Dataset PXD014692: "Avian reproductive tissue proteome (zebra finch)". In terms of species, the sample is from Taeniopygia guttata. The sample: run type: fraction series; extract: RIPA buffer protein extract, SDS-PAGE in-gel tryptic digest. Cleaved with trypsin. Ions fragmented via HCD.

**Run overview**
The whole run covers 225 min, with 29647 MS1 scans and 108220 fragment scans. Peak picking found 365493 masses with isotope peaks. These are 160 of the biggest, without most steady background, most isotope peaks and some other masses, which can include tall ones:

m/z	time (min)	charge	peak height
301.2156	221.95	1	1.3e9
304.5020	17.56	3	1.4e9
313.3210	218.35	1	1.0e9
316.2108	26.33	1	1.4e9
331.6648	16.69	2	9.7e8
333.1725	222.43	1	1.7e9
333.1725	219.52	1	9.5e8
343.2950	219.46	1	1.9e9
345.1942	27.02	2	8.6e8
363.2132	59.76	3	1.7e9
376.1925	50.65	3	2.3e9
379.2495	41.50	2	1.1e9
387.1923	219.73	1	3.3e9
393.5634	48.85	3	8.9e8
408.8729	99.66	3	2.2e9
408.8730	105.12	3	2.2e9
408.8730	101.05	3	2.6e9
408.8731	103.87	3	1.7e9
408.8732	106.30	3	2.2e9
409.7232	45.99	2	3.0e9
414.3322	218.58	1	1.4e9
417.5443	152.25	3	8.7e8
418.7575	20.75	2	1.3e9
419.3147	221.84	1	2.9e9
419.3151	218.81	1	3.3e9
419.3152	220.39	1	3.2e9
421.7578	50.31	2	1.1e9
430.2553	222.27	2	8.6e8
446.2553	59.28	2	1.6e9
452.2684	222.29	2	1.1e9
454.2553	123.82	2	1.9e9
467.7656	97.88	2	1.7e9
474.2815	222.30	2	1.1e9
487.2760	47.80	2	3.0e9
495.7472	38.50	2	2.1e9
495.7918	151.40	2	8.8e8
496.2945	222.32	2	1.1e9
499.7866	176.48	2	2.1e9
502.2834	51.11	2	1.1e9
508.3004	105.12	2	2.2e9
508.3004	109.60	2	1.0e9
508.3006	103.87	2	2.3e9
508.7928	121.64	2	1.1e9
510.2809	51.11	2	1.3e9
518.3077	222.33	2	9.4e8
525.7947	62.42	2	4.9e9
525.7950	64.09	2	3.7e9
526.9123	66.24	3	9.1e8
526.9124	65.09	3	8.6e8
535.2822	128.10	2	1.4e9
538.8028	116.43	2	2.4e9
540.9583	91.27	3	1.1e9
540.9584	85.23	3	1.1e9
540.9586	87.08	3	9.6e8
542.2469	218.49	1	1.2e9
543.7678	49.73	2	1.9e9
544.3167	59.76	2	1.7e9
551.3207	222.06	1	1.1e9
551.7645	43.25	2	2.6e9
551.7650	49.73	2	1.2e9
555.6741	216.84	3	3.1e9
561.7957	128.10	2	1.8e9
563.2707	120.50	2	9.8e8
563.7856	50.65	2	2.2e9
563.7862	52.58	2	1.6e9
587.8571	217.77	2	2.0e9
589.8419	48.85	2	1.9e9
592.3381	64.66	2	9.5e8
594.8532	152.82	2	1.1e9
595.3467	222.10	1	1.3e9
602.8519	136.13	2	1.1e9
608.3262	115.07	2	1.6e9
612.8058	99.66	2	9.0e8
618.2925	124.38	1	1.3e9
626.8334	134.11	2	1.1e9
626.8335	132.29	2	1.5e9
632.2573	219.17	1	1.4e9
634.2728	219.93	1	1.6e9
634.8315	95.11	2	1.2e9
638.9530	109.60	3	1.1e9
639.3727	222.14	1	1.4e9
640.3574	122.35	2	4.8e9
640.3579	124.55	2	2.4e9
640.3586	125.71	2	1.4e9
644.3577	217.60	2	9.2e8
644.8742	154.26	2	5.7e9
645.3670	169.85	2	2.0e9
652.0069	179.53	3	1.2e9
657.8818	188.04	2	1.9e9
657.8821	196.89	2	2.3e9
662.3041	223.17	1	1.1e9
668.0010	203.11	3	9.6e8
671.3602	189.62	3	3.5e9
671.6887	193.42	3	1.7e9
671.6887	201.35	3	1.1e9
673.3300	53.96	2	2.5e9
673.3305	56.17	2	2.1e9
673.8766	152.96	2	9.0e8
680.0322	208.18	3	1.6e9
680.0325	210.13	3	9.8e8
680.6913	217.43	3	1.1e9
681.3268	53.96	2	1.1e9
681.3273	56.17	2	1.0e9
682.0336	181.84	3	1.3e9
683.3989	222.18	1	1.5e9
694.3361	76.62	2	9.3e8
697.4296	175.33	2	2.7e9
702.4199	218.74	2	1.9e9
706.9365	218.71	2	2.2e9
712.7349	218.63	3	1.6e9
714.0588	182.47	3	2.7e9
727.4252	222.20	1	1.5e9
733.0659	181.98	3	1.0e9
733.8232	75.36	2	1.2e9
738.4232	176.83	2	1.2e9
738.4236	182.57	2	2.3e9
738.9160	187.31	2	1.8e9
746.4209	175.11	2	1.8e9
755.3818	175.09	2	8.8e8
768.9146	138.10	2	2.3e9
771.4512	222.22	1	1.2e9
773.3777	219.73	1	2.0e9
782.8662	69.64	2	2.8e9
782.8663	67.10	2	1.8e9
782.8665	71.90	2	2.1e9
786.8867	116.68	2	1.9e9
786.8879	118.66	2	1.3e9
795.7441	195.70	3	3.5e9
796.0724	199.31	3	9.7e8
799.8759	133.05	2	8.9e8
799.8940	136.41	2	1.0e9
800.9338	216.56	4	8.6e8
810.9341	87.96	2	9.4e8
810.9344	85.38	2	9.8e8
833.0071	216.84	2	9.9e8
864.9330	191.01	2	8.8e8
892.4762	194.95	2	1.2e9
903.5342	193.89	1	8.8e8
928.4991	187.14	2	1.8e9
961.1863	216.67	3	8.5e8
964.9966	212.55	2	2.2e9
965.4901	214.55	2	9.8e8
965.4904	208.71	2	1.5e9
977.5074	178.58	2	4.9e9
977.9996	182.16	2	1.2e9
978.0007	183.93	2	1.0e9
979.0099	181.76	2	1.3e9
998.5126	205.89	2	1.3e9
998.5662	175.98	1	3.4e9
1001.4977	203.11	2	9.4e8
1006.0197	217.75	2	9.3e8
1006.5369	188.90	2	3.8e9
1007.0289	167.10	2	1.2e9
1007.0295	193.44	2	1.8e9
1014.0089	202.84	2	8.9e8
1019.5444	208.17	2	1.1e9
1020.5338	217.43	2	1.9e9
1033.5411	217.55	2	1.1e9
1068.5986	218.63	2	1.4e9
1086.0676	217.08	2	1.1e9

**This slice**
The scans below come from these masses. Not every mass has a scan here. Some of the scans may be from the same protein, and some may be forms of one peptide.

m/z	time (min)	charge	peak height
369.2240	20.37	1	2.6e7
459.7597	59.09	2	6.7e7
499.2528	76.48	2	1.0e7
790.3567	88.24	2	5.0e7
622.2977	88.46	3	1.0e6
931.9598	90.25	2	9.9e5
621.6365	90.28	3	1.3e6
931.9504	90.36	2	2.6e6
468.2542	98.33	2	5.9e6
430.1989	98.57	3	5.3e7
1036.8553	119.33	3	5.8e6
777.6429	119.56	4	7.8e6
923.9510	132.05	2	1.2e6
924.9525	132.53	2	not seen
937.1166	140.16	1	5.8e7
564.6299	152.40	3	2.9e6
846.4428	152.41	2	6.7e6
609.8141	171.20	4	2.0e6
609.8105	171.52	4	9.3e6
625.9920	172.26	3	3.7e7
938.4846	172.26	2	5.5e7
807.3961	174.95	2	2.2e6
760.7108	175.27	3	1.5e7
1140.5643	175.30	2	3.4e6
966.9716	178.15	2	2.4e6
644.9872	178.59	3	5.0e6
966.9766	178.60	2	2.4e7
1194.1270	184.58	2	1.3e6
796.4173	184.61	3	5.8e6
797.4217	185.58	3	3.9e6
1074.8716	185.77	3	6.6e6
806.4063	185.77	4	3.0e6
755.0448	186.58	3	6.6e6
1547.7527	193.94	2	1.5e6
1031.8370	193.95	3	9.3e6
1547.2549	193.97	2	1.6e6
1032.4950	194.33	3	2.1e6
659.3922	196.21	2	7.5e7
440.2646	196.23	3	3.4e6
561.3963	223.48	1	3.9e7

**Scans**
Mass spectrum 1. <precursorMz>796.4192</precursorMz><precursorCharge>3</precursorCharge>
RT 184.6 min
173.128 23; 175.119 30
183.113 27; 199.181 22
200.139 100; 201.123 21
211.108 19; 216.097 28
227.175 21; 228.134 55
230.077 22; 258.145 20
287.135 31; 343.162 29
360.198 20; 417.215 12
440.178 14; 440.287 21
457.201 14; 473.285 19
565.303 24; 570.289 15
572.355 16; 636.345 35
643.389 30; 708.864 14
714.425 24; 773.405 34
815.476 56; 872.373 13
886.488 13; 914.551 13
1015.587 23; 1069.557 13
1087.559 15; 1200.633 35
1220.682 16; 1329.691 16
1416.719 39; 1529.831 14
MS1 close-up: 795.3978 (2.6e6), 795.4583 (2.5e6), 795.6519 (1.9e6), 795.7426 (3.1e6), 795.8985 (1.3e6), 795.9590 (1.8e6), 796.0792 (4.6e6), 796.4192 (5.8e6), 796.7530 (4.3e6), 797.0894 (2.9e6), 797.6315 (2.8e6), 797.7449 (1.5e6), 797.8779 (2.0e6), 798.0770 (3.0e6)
Candidates, best first:
- LGVM(ox)LVGWGGNNGTTVTAAVLANR (very likely, 90%)
What each peak is: y8 (815.476) | y1 (175.119) | y6 (643.389) | y7 (714.425) | y10 (1015.587) | y3 (360.198) | y4 (473.285) | y5 (572.355) | y9 (914.551) | b4 (417.215)

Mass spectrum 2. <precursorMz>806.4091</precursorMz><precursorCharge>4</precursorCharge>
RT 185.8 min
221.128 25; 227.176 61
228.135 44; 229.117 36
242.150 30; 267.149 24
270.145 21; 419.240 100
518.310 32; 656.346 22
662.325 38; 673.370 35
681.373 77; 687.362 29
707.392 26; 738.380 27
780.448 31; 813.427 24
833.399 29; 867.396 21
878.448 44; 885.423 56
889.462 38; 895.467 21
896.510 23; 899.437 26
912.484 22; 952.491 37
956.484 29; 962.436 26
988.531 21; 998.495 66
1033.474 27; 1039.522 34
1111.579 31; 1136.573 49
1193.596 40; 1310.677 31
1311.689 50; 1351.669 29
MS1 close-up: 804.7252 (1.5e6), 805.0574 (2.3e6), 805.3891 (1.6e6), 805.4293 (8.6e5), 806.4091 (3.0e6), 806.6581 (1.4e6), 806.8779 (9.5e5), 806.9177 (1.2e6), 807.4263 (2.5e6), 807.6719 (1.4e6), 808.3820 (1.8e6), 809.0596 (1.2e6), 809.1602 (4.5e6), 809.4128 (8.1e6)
Candidates, best first:
- KTANYYGSLLQASTVC(cam)LGTGPSGDVYVPFR isolated at M+1 (very likely, 90%)
What each peak is: y3 (419.240) | y5 (681.373) | b9 (998.495) | int. LL (227.176) | b12 isotope (1311.689) | y10 (1136.573) | y7-NH3 (878.448) | y11 (1193.596) | y8 (952.491) | y9 (1039.522) | y4 (518.310) | y6 (780.448) | b12 (1310.677) | b10 (1111.579) | int. LQ (242.150) | y13 (1351.669) | y7 (895.467) | b8-H2O (867.396)

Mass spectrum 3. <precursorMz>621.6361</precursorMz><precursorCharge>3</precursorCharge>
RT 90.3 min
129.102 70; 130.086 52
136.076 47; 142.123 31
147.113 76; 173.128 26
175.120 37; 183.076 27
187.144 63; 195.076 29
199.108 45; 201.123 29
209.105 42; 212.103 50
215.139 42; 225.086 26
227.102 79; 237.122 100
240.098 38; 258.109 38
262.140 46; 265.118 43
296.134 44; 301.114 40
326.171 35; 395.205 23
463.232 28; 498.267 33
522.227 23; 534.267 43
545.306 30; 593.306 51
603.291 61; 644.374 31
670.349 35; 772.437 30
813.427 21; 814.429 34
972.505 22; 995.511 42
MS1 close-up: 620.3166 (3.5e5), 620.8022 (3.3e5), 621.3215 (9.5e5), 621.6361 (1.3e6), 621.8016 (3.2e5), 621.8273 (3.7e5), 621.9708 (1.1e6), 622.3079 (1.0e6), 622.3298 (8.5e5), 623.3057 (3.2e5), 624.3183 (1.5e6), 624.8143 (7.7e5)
Candidates, best first:
- ADNVLSGSM(ox)AEQVEQIR (very likely, 90%)
What each peak is: b3 (301.114) | y1 (175.120) | y5 (644.374) | y6 (772.437) | y4 (545.306) | y8 (972.505)

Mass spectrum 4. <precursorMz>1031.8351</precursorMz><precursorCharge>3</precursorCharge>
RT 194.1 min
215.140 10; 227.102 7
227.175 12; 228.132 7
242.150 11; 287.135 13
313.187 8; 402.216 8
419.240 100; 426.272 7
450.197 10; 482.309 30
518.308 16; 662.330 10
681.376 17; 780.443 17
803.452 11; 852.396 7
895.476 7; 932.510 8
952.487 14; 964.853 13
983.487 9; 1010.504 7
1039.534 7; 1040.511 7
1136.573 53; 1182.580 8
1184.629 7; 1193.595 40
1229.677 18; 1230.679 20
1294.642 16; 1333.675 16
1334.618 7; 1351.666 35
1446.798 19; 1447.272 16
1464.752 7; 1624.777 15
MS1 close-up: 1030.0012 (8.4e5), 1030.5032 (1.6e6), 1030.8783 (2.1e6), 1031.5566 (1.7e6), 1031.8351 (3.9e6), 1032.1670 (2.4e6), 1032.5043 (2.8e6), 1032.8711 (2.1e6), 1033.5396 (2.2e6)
Candidates, best first:
- TANYYGSLLQASTVC(cam)LGTGPSGDVYVPFR (near certain, 99%)
What each peak is: y3 (419.240) | y10 (1136.573) | y11 (1193.595) | y13 (1351.666) | y6 (780.443) | y5 (681.376) | y12 (1294.642) | y4 (518.308) | y15 (1624.777) | y8 (952.487) | b3 (287.135) | int. LL (227.175) | int. LQ (242.150) | b4 (450.197) | b9 (983.487) | y3-NH3 (402.216) | int. LQA (313.187) | b11 (1182.580) | int. LLQA (426.272) | y7 (895.476) | y14 (1464.752) | b8-H2O (852.396)

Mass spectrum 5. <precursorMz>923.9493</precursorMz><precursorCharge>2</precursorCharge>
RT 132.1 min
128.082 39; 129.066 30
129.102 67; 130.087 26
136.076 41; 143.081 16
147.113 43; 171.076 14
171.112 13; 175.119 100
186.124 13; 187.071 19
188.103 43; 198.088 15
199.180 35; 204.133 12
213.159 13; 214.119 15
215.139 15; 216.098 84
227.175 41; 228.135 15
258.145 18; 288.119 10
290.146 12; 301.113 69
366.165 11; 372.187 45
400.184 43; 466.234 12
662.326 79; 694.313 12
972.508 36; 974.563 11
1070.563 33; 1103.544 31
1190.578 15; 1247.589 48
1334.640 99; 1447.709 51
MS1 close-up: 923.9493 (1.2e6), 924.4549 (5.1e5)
Relative to scan 3, the neutral mass is about 16.00 Da lighter. Shared peaks include that scan's b3, y1 and y8.
Candidates, best first:
- ADNVLSGSMAEQVEQIR (near certain, 99%)
What each peak is: y1 (175.119) | y12 (1334.640) | b3 (301.113) | y13 (1447.709) | y11 (1247.589) | a4 (372.187) | b4 (400.184) | y8 (972.508) | y9 (1103.544) | b2 (187.071) | int. LSG (258.145) | y10 (1190.578)

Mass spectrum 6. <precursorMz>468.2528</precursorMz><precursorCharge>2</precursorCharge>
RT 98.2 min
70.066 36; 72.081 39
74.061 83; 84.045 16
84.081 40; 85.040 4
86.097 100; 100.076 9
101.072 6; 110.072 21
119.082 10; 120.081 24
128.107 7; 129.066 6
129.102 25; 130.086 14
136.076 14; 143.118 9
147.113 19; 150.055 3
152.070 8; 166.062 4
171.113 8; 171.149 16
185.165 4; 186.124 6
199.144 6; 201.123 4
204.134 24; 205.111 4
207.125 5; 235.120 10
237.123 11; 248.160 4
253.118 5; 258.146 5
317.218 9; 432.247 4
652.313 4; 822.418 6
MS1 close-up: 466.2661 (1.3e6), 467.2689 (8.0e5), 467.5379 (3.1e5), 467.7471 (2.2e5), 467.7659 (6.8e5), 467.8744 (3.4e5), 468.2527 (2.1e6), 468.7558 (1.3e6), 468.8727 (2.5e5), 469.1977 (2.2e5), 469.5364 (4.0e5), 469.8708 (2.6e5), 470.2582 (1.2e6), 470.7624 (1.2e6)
Candidates, best first:
- LGLSWMTK (near certain, 99%)
What each peak is: imm. L/I (86.097) | imm. T (74.061) | imm. K-NH3 (84.081) | y1-H2O (129.102) | y1 (147.113) | y1-NH3 (130.086) | a2 (143.118) | b2 (171.113) | y7 (822.418) | int. GLS (258.146) | y2 (248.160) | y5 (652.313)

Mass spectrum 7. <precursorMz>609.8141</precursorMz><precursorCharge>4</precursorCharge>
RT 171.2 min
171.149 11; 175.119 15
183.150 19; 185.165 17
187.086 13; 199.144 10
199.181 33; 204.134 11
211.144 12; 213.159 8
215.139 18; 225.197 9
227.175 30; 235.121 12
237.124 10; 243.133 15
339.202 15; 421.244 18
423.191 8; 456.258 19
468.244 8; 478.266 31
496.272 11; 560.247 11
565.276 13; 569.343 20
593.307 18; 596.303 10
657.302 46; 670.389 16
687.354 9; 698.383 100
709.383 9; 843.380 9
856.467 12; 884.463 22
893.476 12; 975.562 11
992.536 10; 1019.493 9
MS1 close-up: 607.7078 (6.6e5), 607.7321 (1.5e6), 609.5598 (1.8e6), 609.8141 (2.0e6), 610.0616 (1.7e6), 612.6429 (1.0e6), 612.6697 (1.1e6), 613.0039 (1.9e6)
Candidates, best first:
- RAEVLEWPLQEQLWPHM(ox)EK isolated at M+1 (very likely, 90%)
What each peak is: b6 (698.383) | y5 (657.302) | b7 (884.463) | b5 (569.343) | b4 (456.258) | y5-CH4SO (593.307) | a6 (670.389) | int. PLQ (339.202) | a7 (856.467) | y4 (560.247) | int. PLQEQ (596.303) | int. PLQEQL (709.383) | y6 (843.380) | y3 (423.191) | int. PLQE (468.244)

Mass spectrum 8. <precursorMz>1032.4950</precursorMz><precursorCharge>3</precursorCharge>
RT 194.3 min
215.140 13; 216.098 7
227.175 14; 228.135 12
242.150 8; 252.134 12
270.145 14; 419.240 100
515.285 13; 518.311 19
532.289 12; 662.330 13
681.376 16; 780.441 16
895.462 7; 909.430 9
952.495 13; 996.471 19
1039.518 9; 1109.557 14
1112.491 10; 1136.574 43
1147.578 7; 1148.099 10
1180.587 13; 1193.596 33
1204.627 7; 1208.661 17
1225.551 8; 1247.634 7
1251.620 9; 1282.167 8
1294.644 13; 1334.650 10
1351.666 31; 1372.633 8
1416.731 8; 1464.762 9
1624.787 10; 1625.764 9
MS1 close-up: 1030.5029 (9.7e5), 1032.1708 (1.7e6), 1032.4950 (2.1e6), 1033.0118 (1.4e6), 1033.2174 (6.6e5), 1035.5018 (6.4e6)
Candidates, best first:
- TAN(deam)YYGSLLQASTVC(cam)LGTGPSGDVYVPFR isolated at M+1 (toss-up, 55%)
- TANYYGSLLQASTVC(cam)LGTGPSGDVYVPFR isolated at M+2 (long shot, 15%)
- TANYYGSLLQ(deam)ASTVC(cam)LGTGPSGDVYVPFR isolated at M+1 (long shot, 15%)
Either deamidation, or the instrument picked a heavier isotope.
What each peak is under the best match: y3 (419.240) | y10 (1136.574) | y11 (1193.596) | y13 (1351.666) | y4 (518.311) | y6 (780.441) | y5 (681.376) | int. LL (227.175) | y8 (952.495) | y12 (1294.644) | y13-NH3 (1334.650) | y15 (1624.787) | y9 (1039.518) | y14 (1464.762) | int. LQ (242.150) | int. GTG (216.098) | y7 (895.462)

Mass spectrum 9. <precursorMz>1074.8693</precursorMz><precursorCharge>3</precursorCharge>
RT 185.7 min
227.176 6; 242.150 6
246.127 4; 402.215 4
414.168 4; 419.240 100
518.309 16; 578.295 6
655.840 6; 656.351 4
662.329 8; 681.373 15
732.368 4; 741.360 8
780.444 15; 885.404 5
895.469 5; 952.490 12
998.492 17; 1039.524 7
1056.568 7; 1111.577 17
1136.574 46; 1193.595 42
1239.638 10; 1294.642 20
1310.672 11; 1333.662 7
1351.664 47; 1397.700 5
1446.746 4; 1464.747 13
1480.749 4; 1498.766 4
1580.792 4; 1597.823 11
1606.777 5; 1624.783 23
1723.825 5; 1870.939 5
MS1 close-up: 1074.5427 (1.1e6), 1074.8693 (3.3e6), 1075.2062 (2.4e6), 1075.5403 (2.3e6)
Candidates, best first:
- KTANYYGSLLQASTVC(cam)LGTGPSGDVYVPFR isolated at M+1 (near certain, 99%)
What each peak is: y3 (419.240) | y13 (1351.664) | y10 (1136.574) | y11 (1193.595) | y15 (1624.783) | y12 (1294.642) | b9 (998.492) | b10 (1111.577) | y4 (518.309) | y5 (681.373) | y6 (780.444) | y14 (1464.747) | y8 (952.490) | b15 (1597.823) | b12 (1310.672) | b11 (1239.638) | b6 (741.360) | y9 (1039.524) | y13-H2O (1333.662) | int. LL (227.176) | int. LQ (242.150) | b5 (578.295) | b12++ (655.840) | y15-H2O (1606.777) | b13 (1397.700) | b17 (1870.939) | b8 (885.404) | y7 (895.469) | y3-NH3 (402.215) | b15-NH3 (1580.792) | b14-H2O (1480.749) | y14-H2O (1446.746) | b14 (1498.766)

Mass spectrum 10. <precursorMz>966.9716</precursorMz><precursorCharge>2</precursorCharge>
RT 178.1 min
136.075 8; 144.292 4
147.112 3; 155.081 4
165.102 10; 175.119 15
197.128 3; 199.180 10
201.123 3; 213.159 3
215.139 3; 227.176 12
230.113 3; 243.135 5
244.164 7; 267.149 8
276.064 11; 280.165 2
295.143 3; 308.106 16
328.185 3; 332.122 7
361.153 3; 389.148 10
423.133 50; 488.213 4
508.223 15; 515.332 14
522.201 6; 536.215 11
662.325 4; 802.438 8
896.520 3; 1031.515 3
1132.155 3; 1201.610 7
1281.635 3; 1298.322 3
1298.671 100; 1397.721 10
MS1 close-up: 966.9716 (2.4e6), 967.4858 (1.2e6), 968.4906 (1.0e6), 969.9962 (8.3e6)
Candidates, best first:
- FC(cam)DIVPGLNDTADNLLR (very likely, 90%)
What each peak is: y12 (1298.671) | b3 (423.133) | b2 (308.106) | a4 (508.223) | y1 (175.119) | y4 (515.332) | int. LL (227.176) | int. C(cam)D (276.064) | b4 (536.215) | int. C(cam)DI (389.148) | int. LL-CO (199.180) | y13 (1397.721) | y7 (802.438) | y11 (1201.610) | int. PG (155.081) | int. C(cam)DIV (488.213) | int. VP (197.128) | y9 (1031.515) | y12-NH3 (1281.635) | int. DIV (328.185) | int. IV (213.159)

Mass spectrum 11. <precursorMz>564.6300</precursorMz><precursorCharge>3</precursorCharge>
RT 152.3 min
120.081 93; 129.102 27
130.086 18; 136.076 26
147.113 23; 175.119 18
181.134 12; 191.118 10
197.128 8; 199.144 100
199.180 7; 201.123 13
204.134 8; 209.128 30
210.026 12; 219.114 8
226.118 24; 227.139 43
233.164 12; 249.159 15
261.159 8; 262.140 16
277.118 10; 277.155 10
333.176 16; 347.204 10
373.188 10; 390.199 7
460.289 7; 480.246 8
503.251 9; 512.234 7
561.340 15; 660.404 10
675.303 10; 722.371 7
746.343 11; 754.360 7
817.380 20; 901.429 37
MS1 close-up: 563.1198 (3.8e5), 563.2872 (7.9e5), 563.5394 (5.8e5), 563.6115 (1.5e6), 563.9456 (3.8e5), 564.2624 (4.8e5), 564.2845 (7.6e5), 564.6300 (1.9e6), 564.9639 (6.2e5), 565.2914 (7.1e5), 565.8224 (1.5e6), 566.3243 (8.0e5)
Candidates, best first:
- IYIPQFIAANQEER (very likely, 85%)
What each peak is: imm. F (120.081) | imm. Y (136.076) | y7 (817.380) | y1 (175.119) | a2 (249.159) | y6 (746.343) | b2 (277.155) | int. PQF (373.188) | y5 (675.303)

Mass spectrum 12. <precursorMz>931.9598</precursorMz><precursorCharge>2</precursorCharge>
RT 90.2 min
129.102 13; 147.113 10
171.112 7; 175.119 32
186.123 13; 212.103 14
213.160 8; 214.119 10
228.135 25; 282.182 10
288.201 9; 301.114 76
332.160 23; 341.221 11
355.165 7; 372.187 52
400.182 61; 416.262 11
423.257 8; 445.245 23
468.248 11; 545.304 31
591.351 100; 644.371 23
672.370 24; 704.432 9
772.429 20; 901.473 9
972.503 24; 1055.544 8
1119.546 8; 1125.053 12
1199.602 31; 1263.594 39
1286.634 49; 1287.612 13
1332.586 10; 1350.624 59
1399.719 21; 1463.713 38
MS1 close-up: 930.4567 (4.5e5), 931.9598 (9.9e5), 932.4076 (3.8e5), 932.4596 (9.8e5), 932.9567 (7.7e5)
Same neutral mass as scan 3, in a different charge state and at about the same time. The peaks in common include scan 3's b3, y1, y4, y5, y6 and y8.
Candidates, best first:
- ADNVLSGSM(ox)AEQVEQIR (very likely, 90%)
What each peak is: b3 (301.114) | b4 (400.182) | y12 (1350.624) | a4 (372.187) | y12-CH4SO (1286.634) | y11 (1263.594) | y13 (1463.713) | y1 (175.119) | y11-CH4SO (1199.602) | y4 (545.304) | int. QV (228.135) | y8 (972.503) | y5 (644.371) | y13-CH4SO (1399.719) | y6 (772.429) | int. NV-CO (186.123) | y3 (416.262) | int. NV (214.119) | y7 (901.473) | y2 (288.201) | int. VL (213.160) | y9-CH4SO (1055.544) | y9 (1119.546)

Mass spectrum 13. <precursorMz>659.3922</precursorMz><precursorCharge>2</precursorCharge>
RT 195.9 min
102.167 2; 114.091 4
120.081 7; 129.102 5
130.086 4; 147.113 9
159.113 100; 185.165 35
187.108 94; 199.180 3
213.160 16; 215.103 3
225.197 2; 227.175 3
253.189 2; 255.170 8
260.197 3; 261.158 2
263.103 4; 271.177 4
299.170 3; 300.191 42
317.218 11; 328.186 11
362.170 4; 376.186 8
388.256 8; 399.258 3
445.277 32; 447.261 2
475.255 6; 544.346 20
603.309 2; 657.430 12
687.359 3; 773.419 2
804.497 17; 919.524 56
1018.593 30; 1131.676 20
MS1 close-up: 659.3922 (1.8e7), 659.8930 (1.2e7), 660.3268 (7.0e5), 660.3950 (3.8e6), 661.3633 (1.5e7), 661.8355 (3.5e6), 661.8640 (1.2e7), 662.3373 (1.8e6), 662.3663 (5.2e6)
Candidates, best first:
- SVLVDFLVGAGLK (near certain, 99%)
What each peak is: a2 (159.113) | b2 (187.108) | y9 (919.524) | b3 (300.191) | int. VL-CO (185.165) | y5 (445.277) | y10 (1018.593) | y6 (544.346) | y11 (1131.676) | y8 (804.497) | int. VL (213.160) | y7 (657.430) | y3 (317.218) | int. LVD (328.186) | y1 (147.113) | y4 (388.256) | int. DFL (376.186) | imm. F (120.081) | int. LVDF (475.255) | y1-H2O (129.102) | y1-NH3 (130.086) | int. VDF (362.170) | int. DF (263.103) | int. GAGL (299.170) | y2 (260.197) | b4 (399.258) | int. VD (215.103) | int. FL (261.158)

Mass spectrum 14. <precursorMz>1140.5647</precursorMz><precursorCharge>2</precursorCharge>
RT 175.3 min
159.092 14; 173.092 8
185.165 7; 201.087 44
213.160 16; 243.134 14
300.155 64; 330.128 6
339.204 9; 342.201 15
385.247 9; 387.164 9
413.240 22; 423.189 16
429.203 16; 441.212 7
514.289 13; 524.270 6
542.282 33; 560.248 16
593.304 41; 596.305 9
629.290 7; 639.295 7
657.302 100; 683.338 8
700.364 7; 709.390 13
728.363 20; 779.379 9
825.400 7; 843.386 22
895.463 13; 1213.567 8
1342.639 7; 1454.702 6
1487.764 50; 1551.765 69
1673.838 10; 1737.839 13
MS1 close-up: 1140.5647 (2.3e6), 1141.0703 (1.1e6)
Candidates, best first:
- AEVLEWPLQEQLWPHM(ox)EK isolated at M+1 (near certain, 99%)
What each peak is: y5 (657.302) | y12 (1551.765) | b3 (300.155) | y12-CH4SO (1487.764) | b2 (201.087) | y5-CH4SO (593.304) | b5 (542.282) | y6 (843.386) | b4 (413.240) | b6 (728.363) | int. VL (213.160) | y3 (423.189) | y4 (560.248) | int. EVL (342.201) | int. LE (243.134) | imm. W (159.092) | y13 (1737.839) | a5 (514.289) | int. PLQEQL (709.390) | y13-CH4SO (1673.838) | a4 (385.247) | int. PLQ (339.204) | y6-CH4SO (779.379) | int. PLQEQ (596.305) | a2 (173.092) | y9 (1213.567) | int. VL-CO (185.165) | a6 (700.364) | y5-H2O (639.295) | y11 (1454.702) | b5-H2O (524.270)

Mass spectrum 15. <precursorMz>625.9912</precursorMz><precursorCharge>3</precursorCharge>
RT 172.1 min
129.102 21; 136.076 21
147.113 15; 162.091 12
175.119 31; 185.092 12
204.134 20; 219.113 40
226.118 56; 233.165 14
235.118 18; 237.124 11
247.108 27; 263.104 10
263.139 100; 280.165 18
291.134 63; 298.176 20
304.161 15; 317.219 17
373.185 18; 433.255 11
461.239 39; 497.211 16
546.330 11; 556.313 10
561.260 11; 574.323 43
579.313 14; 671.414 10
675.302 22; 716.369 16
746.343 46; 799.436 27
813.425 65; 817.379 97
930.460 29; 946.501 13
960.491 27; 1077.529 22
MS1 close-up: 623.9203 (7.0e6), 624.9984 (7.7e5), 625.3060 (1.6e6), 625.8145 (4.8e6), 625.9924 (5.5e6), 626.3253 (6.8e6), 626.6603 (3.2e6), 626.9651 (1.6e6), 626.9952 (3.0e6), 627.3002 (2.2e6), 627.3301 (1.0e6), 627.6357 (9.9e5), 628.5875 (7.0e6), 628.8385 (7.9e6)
Compared with scan 11, this peptide measures about 184.08 Da heavier. The peaks in common include scan 11's y1, y5, y6 and y7. Moved by the same mass: scan 11's b2 to 461.239 (b4 here).
Candidates, best first:
- PSIYIPQFIAANQEER (near certain, 99%)
What each peak is: y7 (817.379) | int. PQ (226.118) | y6 (746.343) | b5 (574.323) | b4 (461.239) | y1 (175.119) | y8 (930.460) | b7 (799.436) | y5 (675.302) | y9 (1077.529) | imm. Y (136.076) | b3 (298.176) | int. PQF (373.185) | b3-H2O (280.165) | y2 (304.161) | b8 (946.501) | b2 (185.092) | a5 (546.330) | y4 (561.260) | b5-H2O (556.313)

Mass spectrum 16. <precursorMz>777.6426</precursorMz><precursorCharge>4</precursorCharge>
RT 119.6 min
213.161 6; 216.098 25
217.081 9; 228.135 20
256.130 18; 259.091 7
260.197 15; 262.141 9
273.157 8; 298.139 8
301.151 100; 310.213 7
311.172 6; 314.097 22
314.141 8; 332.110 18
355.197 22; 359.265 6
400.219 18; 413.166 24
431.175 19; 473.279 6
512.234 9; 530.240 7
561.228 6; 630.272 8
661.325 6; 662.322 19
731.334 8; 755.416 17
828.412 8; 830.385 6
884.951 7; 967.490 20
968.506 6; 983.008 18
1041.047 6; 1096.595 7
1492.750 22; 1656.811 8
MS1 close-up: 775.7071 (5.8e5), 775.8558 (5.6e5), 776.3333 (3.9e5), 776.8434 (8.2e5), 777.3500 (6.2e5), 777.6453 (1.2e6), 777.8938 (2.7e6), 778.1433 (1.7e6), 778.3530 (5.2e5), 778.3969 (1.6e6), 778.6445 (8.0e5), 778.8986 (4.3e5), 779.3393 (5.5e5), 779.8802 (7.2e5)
Candidates, best first:
- SNVVDDTVQANPVLYGPQDKPDHC(cam)VVIK (very likely, 90%)
What each peak is: b3 (301.151) | y13 (1492.750) | int. DDT-H2O (314.097) | y8 (967.490) | int. VQ (228.135) | int. VDDT (431.175) | int. DDT (332.110) | b4 (400.219) | y17++ (983.008) | y6 (755.416) | y2 (260.197) | int. DT (217.081) | a3 (273.157) | y14++ (828.412) | b6 (630.272) | b7 (731.334) | y15++ (884.951) | int. PVL (310.213) | int. NPV (311.172) | b8 (830.385) | y3 (359.265) | y11-NH3++ (661.325) | int. VL (213.161)

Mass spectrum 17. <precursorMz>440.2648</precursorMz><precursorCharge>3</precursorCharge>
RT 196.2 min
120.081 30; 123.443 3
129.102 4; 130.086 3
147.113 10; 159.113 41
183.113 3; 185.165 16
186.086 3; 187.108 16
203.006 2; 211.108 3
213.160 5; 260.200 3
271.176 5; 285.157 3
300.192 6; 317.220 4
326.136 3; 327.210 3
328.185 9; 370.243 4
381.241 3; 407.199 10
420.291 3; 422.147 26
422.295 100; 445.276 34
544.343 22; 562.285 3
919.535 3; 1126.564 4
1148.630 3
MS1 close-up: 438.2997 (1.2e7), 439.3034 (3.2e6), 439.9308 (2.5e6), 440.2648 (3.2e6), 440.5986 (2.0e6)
Candidates, best first:
- SVLVDFLVGAGLK isolated at M+1 (near certain, 99%)
What each peak is: y3++ (159.113) | y5 (445.276) | imm. F (120.081) | y6 (544.343) | int. VL-CO (185.165) | b2 (187.108) | y1 (147.113) | int. LVD (328.185) | b3 (300.192) | int. VL (213.160) | y3 (317.220) | y1-H2O (129.102) | y4-H2O (370.243) | int. GAG (186.086) | y1-NH3 (130.086) | y2 (260.200) | int. VGAG (285.157) | y9 (919.535)

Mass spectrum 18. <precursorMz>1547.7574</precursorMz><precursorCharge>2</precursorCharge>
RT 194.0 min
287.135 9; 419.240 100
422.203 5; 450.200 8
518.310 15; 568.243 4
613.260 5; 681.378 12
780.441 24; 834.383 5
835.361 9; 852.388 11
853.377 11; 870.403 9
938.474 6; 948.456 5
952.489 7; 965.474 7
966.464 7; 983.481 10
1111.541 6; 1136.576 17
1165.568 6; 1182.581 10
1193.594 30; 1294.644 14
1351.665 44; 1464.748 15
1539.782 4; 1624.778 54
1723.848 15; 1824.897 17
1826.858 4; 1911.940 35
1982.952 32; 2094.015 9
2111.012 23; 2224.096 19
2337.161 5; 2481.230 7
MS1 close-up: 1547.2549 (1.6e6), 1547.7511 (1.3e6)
Candidates, best first:
- TANYYGSLLQASTVC(cam)LGTGPSGDVYVPFR isolated at M+1 (near certain, 99%)
What each peak is: y3 (419.240) | y15 (1624.778) | y13 (1351.665) | y18 (1911.940) | y19 (1982.952) | y11 (1193.594) | y6 (780.441) | y20 (2111.012) | y21 (2224.096) | y10 (1136.576) | y17 (1824.897) | y4 (518.310) | y16 (1723.848) | y14 (1464.748) | y12 (1294.644) | y5 (681.378) | b8-NH3 (853.377) | b8-H2O (852.388) | b9 (983.481) | b11 (1182.581) | y20-NH3 (2094.015) | b8 (870.403) | b3 (287.135) | b4 (450.200) | y8 (952.489) | b9-NH3 (966.464) | b9-H2O (965.474) | y24 (2481.230) | b10 (1111.541) | a4 (422.203) | b5 (613.260)

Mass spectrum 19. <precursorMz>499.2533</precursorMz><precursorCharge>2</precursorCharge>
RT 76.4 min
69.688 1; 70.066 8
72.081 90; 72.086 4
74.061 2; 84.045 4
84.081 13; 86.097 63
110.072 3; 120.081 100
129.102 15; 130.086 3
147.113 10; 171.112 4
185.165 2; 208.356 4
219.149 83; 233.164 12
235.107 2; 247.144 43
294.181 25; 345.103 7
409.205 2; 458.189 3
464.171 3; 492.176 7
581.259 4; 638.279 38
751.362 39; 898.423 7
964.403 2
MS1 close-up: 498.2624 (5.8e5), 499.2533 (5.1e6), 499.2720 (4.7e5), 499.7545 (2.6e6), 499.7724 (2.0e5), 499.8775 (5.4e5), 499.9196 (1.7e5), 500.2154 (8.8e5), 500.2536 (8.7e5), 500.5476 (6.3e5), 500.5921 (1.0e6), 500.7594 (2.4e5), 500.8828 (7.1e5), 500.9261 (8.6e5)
Candidates, best first:
- VFIGGDDFK (near certain, 99%)
What each peak is: imm. F (120.081) | imm. V (72.081) | a2 (219.149) | imm. L/I (86.097) | b2 (247.144) | y7 (751.362) | y6 (638.279) | y2 (294.181) | y1-H2O (129.102) | imm. K-NH3 (84.081) | y1 (147.113) | int. GGDD (345.103) | y8 (898.423) | int. IG (171.112) | y5 (581.259) | y1-NH3 (130.086) | y3 (409.205)

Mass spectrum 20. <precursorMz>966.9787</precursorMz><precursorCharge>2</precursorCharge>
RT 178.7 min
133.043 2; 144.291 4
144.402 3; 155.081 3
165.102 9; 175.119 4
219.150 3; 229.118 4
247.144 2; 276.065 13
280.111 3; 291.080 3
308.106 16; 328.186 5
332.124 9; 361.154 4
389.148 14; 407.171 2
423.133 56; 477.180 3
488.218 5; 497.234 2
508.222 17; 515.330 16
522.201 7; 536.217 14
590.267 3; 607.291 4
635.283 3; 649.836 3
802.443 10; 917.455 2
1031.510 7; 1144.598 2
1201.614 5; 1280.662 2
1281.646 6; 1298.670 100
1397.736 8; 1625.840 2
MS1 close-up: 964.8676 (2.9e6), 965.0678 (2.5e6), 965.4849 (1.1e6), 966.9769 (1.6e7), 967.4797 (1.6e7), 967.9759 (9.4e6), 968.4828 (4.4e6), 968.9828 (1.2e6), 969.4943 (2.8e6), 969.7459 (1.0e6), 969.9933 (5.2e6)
The same precursor as scan 10. The peaks in common include that scan's b4, y1, y4, y7, y9, y11, y12 and y13.
Candidates, best first:
- FC(cam)DIVPGLNDTADNLLR (near certain, 99%)
What each peak is: y12 (1298.670) | b3 (423.133) | a4 (508.222) | b2 (308.106) | y4 (515.330) | b4 (536.217) | int. C(cam)DI (389.148) | int. C(cam)D (276.065) | y7 (802.443) | y13 (1397.736) | y9 (1031.510) | y12-NH3 (1281.646) | int. C(cam)DIV (488.218) | y11 (1201.614) | int. DIV (328.186) | a5 (607.291) | int. DI (229.118) | y1 (175.119) | b5 (635.283) | a2 (280.111) | y12++ (649.836) | int. PG (155.081) | y12-H2O (1280.662) | y10 (1144.598) | imm. C(cam) (133.043) | y15 (1625.840) | int. PGLND (497.234)

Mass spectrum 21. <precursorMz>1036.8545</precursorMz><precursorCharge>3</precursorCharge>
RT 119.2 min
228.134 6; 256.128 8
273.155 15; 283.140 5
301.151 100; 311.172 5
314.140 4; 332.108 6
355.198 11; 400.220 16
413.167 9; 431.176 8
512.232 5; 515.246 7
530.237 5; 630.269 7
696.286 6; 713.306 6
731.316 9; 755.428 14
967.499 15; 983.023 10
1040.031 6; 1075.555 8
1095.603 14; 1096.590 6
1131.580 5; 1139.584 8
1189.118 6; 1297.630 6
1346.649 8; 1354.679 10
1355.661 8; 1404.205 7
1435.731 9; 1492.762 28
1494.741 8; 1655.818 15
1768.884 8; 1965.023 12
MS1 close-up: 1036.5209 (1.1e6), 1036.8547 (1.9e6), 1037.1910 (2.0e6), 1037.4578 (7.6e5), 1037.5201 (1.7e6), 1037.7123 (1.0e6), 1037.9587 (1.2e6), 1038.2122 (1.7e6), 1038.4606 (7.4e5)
Candidates, best first:
- SNVVDDTVQANPVLYGPQDKPDHC(cam)VVIK isolated at M+1 (near certain, 99%)
What each peak is: b3 (301.151) | y13 (1492.762) | b4 (400.220) | y8 (967.499) | y14 (1655.818) | a3 (273.155) | y6 (755.428) | y9 (1095.603) | y17 (1965.023) | y17++ (983.023) | y24++ (1354.679) | b7 (731.316) | y12 (1435.731) | y15 (1768.884) | y19++ (1075.555) | int. VDDT (431.176) | y20++ (1139.584) | b6 (630.269) | b5 (515.246) | y25++ (1404.205) | int. DDT (332.108) | int. VQ (228.134) | b7-H2O (713.306) | y21++ (1189.118) | y18++ (1040.031) | b3-H2O (283.140) | int. NPV (311.172)

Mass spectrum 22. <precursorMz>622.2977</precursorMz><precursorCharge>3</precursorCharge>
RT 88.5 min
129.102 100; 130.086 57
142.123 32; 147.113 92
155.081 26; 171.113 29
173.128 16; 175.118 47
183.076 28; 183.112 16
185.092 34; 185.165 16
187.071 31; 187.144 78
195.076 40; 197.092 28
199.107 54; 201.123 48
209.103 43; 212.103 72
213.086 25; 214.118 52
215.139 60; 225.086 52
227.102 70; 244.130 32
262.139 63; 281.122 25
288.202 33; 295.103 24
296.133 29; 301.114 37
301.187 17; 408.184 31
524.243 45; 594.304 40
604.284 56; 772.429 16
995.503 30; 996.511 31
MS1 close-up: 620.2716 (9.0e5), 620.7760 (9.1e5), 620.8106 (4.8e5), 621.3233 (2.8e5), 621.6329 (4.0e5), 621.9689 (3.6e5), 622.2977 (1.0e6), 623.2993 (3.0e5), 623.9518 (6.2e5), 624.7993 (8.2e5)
Candidates, best first:
- ADNVLSGSM(ox)AEQVEQIR isolated at M+2 (long shot, 15%)
- ADNVLSGSM(ox)AEQVEQ(deam)IR isolated at M+1 (long shot, 15%)
- ADN(deam)VLSGSM(ox)AEQVEQIR isolated at M+1 (long shot, 10%)
- ADNVLSGSM(ox)AEQ(deam)VEQIR isolated at M+1 (long shot, 10%)
Either deamidation, or the instrument picked a heavier isotope.
What each peak is under the best match: y1 (175.118) | b3 (301.114) | y2 (288.202) | b2 (187.071) | y6 (772.429)

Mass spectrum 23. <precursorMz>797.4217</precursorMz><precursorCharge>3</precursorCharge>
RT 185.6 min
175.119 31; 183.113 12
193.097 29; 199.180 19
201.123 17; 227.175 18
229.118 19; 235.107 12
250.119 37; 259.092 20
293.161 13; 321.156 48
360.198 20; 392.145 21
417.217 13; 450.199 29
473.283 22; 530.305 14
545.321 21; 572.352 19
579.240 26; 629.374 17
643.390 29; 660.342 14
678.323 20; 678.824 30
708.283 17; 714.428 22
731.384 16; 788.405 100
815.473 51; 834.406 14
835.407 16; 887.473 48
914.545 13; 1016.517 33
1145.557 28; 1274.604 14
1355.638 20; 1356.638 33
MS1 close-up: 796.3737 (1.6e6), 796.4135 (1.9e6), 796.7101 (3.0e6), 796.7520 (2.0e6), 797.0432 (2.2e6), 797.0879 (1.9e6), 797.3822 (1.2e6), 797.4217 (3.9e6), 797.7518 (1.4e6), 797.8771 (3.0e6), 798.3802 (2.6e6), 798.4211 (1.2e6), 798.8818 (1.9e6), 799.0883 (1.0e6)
Candidates, best first:
- LGVM(ox)LVGWGGNN(deam)GTTVTAAVLANR isolated at M+2 (toss-up, 50%)
- LGVM(ox)LVGWGGNNGTTVTAAVLANR isolated at M+3 (long shot, 25%)
- LGVM(ox)LVGWGGN(deam)NGTTVTAAVLANR isolated at M+2 (long shot, 10%)
Either deamidation, or the instrument picked a heavier isotope.
What each peak is under the best match: y8 (815.473) | b14-NH3 (1356.638) | y1 (175.119) | y6 (643.390) | y4 (473.283) | y7 (714.428) | b14-H2O (1355.638) | y3 (360.198) | y5 (572.352) | b6 (629.374) | b5 (530.305) | b4 (417.217) | y9 (914.545)

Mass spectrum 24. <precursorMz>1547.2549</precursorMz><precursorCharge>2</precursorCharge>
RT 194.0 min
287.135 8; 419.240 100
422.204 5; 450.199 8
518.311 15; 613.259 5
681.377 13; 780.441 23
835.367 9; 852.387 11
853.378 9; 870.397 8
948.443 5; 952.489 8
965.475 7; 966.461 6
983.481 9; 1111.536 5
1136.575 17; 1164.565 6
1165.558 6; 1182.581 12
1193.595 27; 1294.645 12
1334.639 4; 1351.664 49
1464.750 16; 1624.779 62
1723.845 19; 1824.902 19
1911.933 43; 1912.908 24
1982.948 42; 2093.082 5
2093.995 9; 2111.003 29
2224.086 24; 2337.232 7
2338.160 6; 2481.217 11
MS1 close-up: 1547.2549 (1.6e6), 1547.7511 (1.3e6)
The same neutral mass as scan 4, in a different charge state and at about the same time. Shared peaks include scan 4's y6, y8, y10, y11, y12, y13, y14 and y15.
Candidates, best first:
- TANYYGSLLQASTVC(cam)LGTGPSGDVYVPFR (near certain, 99%)
What each peak is: y3 (419.240) | y15 (1624.779) | y13 (1351.664) | y18 (1911.933) | y19 (1982.948) | y20 (2111.003) | y11 (1193.595) | y21 (2224.086) | y6 (780.441) | y17 (1824.902) | y16 (1723.845) | y10 (1136.575) | y14 (1464.750) | y4 (518.311) | y5 (681.377) | y12 (1294.645) | b11 (1182.581) | y24 (2481.217) | b8-H2O (852.387) | b8-NH3 (853.378) | b9 (983.481) | y20-NH3 (2093.995) | b3 (287.135) | b8 (870.397) | y8 (952.489) | b4 (450.199) | b9-H2O (965.475) | b11-NH3 (1165.558) | b11-H2O (1164.565) | b9-NH3 (966.461) | b10 (1111.536) | a4 (422.204) | b5 (613.259) | y13-NH3 (1334.639)

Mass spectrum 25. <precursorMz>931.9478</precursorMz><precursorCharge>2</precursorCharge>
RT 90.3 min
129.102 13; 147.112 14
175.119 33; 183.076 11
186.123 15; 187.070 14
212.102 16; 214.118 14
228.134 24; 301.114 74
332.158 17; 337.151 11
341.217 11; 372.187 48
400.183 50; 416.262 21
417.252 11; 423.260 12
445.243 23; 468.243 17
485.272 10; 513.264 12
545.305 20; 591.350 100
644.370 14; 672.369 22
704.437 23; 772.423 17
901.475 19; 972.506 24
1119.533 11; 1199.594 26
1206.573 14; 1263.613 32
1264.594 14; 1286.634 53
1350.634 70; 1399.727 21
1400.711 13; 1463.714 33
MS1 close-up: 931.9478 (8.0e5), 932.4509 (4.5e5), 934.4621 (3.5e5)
The same neutral mass as scan 3, in a different charge state and at about the same time. Recurring here: that scan's b3, y1, y4, y5, y6 and y8.
Candidates, best first:
- ADNVLSGSM(ox)AEQVEQIR (near certain, 99%)
What each peak is: b3 (301.114) | y12 (1350.634) | y12-CH4SO (1286.634) | b4 (400.183) | a4 (372.187) | y1 (175.119) | y13 (1463.714) | y11 (1263.613) | y11-CH4SO (1199.594) | int. QV (228.134) | y8 (972.506) | y3 (416.262) | y4 (545.305) | y7 (901.475) | y6 (772.423) | int. NV-CO (186.123) | y5 (644.370) | y10 (1206.573) | b2 (187.070) | int. NV (214.118) | b5 (513.264) | y9 (1119.533) | a5 (485.272)

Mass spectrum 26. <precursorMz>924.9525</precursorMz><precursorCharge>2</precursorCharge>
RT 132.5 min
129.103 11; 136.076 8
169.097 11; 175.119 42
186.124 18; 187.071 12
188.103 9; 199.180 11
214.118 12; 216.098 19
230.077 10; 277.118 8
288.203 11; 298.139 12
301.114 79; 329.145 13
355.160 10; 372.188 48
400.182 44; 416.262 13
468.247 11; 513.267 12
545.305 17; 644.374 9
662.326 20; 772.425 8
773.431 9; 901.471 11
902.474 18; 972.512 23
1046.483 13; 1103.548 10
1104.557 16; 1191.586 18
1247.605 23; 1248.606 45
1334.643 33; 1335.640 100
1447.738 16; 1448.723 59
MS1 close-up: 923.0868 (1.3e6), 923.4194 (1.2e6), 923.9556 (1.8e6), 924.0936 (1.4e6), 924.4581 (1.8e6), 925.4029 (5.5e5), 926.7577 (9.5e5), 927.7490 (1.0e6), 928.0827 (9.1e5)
Candidates, best first:
- ADNVLSGSMAEQVEQIR isolated at M+2 (near certain, 99%)
What each peak is: y12 isotope (1335.640) | b3 (301.114) | a4 (372.188) | y11 isotope (1248.606) | b4 (400.182) | y1 (175.119) | y12 (1334.643) | y11 (1247.605) | y8 (972.512) | y7 isotope (902.474) | int. NV-CO (186.124) | y4 (545.305) | y9 isotope (1104.557) | y3 (416.262) | int. DNV (329.145) | b2 (187.071) | int. NV (214.118) | b5 (513.267) | y7 (901.471) | y2 (288.203) | y9 (1103.548) | int. DN (230.077) | y6 isotope (773.431) | y5 (644.374) | y6 (772.425)

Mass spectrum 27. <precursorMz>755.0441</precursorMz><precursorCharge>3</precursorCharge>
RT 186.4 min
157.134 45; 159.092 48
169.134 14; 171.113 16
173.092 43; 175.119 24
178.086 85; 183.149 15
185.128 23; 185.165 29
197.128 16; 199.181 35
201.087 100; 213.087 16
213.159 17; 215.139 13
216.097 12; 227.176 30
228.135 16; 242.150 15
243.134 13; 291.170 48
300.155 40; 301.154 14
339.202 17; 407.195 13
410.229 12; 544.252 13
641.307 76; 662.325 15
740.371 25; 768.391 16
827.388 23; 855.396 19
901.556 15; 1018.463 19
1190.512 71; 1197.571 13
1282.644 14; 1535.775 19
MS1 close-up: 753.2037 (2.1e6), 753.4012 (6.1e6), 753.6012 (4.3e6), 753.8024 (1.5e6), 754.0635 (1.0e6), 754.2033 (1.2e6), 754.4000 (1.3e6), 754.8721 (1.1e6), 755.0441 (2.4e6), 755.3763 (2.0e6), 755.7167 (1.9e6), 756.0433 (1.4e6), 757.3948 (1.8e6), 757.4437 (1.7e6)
Candidates, best first:
- AEVLEWPLQEQLWPHMEK (very likely, 90%)
What each peak is: b2 (201.087) | y5 (641.307) | imm. W (159.092) | a2 (173.092) | b3 (300.155) | y6 (827.388) | y12 (1535.775) | int. PLQ (339.202) | y12++ (768.391) | y9 (1197.571) | y4 (544.252) | y3 (407.195)

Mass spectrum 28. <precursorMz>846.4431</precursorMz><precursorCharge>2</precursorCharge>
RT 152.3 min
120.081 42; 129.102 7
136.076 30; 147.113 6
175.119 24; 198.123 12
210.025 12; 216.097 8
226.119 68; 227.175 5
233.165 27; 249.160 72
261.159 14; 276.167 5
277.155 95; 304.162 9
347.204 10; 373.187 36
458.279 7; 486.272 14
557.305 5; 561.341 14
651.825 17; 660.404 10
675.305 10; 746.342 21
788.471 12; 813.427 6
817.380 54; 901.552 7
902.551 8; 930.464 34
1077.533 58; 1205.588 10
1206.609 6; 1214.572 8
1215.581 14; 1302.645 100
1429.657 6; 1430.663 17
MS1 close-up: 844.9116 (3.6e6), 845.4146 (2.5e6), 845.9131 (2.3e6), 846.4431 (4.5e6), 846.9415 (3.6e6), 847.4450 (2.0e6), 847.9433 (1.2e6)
Same neutral mass as scan 11, in a different charge state and at about the same time. The peaks in common include that scan's b2, y1, y5, y6 and y7.
Candidates, best first:
- IYIPQFIAANQEER (near certain, 99%)
What each peak is: y11 (1302.645) | b2 (277.155) | a2 (249.160) | int. PQ (226.119) | y9 (1077.533) | y7 (817.380) | imm. F (120.081) | int. PQF (373.187) | y8 (930.464) | imm. Y (136.076) | int. FI-CO (233.165) | y1 (175.119) | y6 (746.342) | y11++ (651.825) | int. IPQF (486.272) | int. FI (261.159) | int. PQ-CO (198.123) | y10 (1205.588) | y5 (675.305) | y2 (304.162) | int. PQFIA (557.305)

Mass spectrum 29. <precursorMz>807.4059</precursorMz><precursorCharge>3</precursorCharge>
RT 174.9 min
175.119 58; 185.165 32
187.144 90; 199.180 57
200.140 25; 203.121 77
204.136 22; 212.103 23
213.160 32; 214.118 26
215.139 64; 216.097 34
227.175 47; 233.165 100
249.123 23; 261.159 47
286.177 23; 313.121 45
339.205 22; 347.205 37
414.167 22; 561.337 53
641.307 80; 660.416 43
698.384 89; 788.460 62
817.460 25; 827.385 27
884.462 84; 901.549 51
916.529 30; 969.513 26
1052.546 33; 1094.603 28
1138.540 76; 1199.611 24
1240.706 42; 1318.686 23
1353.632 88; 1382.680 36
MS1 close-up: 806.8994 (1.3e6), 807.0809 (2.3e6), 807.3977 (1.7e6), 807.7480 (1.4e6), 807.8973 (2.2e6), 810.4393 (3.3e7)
Candidates, best first:
- RAEVLEWPLQ(deam)EQLWPHMEK (long shot, 30%)
- RAEVLEWPLQEQ(deam)LWPHMEK (long shot, 30%)
- RAEVLEWPLQEQLWPHMEK isolated at M+1 (long shot, 15%)
Either deamidation, or the instrument picked a heavier isotope.
What each peak is under the best match: b6 (698.384) | b7 (884.462) | y5 (641.307) | b9 (1094.603) | y6 (827.385)

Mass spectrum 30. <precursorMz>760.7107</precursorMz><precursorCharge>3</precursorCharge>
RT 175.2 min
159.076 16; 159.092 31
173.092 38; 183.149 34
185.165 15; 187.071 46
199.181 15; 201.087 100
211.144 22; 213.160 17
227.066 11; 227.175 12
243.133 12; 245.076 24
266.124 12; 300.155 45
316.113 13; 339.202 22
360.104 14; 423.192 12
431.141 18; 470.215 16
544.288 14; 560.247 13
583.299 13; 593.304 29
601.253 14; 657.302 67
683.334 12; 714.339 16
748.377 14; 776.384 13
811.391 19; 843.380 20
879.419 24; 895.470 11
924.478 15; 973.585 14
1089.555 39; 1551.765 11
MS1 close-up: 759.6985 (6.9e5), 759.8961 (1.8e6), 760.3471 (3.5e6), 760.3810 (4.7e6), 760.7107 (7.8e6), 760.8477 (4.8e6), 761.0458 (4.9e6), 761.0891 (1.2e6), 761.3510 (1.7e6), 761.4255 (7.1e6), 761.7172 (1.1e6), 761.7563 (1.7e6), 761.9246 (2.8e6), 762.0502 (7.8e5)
Candidates, best first:
- AEVLEWPLQEQLWPHM(ox)EK isolated at M+1 (very likely, 90%)
What each peak is: b2 (201.087) | y5 (657.302) | b3 (300.155) | a2 (173.092) | int. PL-CO (183.149) | imm. W (159.092) | y5-CH4SO (593.304) | int. PL (211.144) | int. PLQ (339.202) | y6 (843.380) | int. VL (213.160) | int. VL-CO (185.165) | y12++ (776.384) | y4 (560.247) | int. LE (243.133) | y3 (423.192) | y12 (1551.765)

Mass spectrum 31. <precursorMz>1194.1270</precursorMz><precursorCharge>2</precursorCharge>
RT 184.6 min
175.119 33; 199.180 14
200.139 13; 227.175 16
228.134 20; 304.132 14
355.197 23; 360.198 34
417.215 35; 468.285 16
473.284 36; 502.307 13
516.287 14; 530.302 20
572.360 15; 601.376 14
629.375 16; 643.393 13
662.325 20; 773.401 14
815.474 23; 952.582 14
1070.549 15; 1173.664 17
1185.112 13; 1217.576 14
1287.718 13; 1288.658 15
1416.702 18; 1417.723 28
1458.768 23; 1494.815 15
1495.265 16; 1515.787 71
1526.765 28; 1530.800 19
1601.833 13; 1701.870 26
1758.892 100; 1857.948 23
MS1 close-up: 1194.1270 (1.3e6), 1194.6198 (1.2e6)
The same neutral mass as scan 1, in a different charge state and at about the same time. The peaks in common include that scan's b4, y1, y3, y4, y5, y6 and y8.
Candidates, best first:
- LGVM(ox)LVGWGGNNGTTVTAAVLANR (near certain, 99%)
What each peak is: y18 (1758.892) | y16 (1515.787) | y4 (473.284) | b4 (417.215) | y3 (360.198) | y1 (175.119) | y17 (1701.870) | y8 (815.474) | y19 (1857.948) | y15 (1458.768) | b5 (530.302) | y12 (1173.664) | b6 (629.375) | y5 (572.360) | a6 (601.376) | int. GVM(ox) (304.132) | a5 (502.307) | precursor-H2O++ (1185.112) | y13 (1287.718) | y6 (643.393)

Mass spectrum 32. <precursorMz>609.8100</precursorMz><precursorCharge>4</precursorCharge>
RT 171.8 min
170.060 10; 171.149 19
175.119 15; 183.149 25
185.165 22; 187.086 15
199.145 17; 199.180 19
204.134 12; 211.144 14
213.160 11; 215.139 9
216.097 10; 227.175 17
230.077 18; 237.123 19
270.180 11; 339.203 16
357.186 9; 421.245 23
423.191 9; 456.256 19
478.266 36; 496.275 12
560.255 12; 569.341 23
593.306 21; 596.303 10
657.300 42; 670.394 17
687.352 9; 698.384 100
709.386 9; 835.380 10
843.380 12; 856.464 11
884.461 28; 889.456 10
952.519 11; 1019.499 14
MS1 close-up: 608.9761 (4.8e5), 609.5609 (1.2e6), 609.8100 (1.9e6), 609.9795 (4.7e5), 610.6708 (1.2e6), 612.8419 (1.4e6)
Candidates, best first:
- RAEVLEWPLQEQLWPHM(ox)EK isolated at M+1 (very likely, 95%)
What each peak is: b6 (698.384) | y5 (657.300) | b7 (884.461) | b5 (569.341) | y5-CH4SO (593.306) | b4 (456.256) | int. PLQ (339.203) | y4 (560.255) | y6 (843.380) | a7 (856.464) | int. PLQEQ (596.303) | y3 (423.191) | b3 (357.186) | int. PLQEQL (709.386)

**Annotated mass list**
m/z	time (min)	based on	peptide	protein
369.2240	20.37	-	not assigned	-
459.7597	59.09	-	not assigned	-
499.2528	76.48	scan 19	VFIGGDDFK	ISYNA1
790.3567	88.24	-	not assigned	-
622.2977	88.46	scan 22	ADNVLSGSM(ox)AEQVEQIR isolated at M+2 (only a guess)	ISYNA1, if the peptide is right
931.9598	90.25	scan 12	ADNVLSGSM(ox)AEQVEQIR	ISYNA1
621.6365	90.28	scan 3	ADNVLSGSM(ox)AEQVEQIR	ISYNA1
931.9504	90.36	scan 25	ADNVLSGSM(ox)AEQVEQIR	ISYNA1
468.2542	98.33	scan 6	LGLSWMTK	ISYNA1
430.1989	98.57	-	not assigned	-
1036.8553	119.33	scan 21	SNVVDDTVQANPVLYGPQDKPDHC(cam)VVIK isolated at M+1	ISYNA1
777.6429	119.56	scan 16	SNVVDDTVQANPVLYGPQDKPDHC(cam)VVIK	ISYNA1
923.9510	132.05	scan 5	ADNVLSGSMAEQVEQIR	ISYNA1
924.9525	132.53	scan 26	ADNVLSGSMAEQVEQIR isolated at M+2	ISYNA1
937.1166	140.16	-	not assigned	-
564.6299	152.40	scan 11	IYIPQFIAANQEER	ISYNA1
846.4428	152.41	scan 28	IYIPQFIAANQEER	ISYNA1
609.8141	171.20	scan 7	RAEVLEWPLQEQLWPHM(ox)EK isolated at M+1	ISYNA1
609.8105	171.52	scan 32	RAEVLEWPLQEQLWPHM(ox)EK isolated at M+1	ISYNA1
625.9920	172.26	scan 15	PSIYIPQFIAANQEER	ISYNA1
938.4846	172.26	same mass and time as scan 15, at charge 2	PSIYIPQFIAANQEER	ISYNA1
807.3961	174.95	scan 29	RAEVLEWPLQ(deam)EQLWPHMEK (only a guess)	ISYNA1, if the peptide is right
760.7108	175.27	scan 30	AEVLEWPLQEQLWPHM(ox)EK isolated at M+1	ISYNA1
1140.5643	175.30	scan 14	AEVLEWPLQEQLWPHM(ox)EK isolated at M+1	ISYNA1
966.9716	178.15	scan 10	FC(cam)DIVPGLNDTADNLLR	ISYNA1
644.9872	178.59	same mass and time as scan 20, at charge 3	FC(cam)DIVPGLNDTADNLLR	ISYNA1
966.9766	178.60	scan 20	FC(cam)DIVPGLNDTADNLLR	ISYNA1
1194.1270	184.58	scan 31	LGVM(ox)LVGWGGNNGTTVTAAVLANR	ISYNA1
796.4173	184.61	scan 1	LGVM(ox)LVGWGGNNGTTVTAAVLANR	ISYNA1
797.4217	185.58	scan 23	LGVM(ox)LVGWGGNN(deam)GTTVTAAVLANR isolated at M+2 (uncertain)	ISYNA1
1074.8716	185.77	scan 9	KTANYYGSLLQASTVC(cam)LGTGPSGDVYVPFR isolated at M+1	ISYNA1
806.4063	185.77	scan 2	KTANYYGSLLQASTVC(cam)LGTGPSGDVYVPFR isolated at M+1	ISYNA1
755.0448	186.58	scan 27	AEVLEWPLQEQLWPHMEK	ISYNA1
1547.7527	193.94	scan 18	TANYYGSLLQASTVC(cam)LGTGPSGDVYVPFR isolated at M+1	ISYNA1
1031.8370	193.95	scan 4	TANYYGSLLQASTVC(cam)LGTGPSGDVYVPFR	ISYNA1
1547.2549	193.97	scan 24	TANYYGSLLQASTVC(cam)LGTGPSGDVYVPFR	ISYNA1
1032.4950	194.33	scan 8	TAN(deam)YYGSLLQASTVC(cam)LGTGPSGDVYVPFR isolated at M+1 (uncertain)	ISYNA1
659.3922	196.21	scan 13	SVLVDFLVGAGLK	ISYNA1
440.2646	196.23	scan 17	SVLVDFLVGAGLK isolated at M+1	ISYNA1
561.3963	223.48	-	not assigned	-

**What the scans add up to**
- Scans 1, 2, 3, 4, 5, 6, 7, 8, 9, 10, 11, 12, 13, 14, 15, 16, 17, 18, 19, 20, 21, 23, 24, 25, 26, 27, 28, 30, 31 and 32: 13 peptides of inositol-3-phosphate synthase (ISYNA1, A0A674GMR1). These scans cover residues 57-88, 92-121, 174-192, 197-229, 255-271, 318-326, 334-346 and 378-405 of its 580 residues. Scans 22 and 29 may belong here too.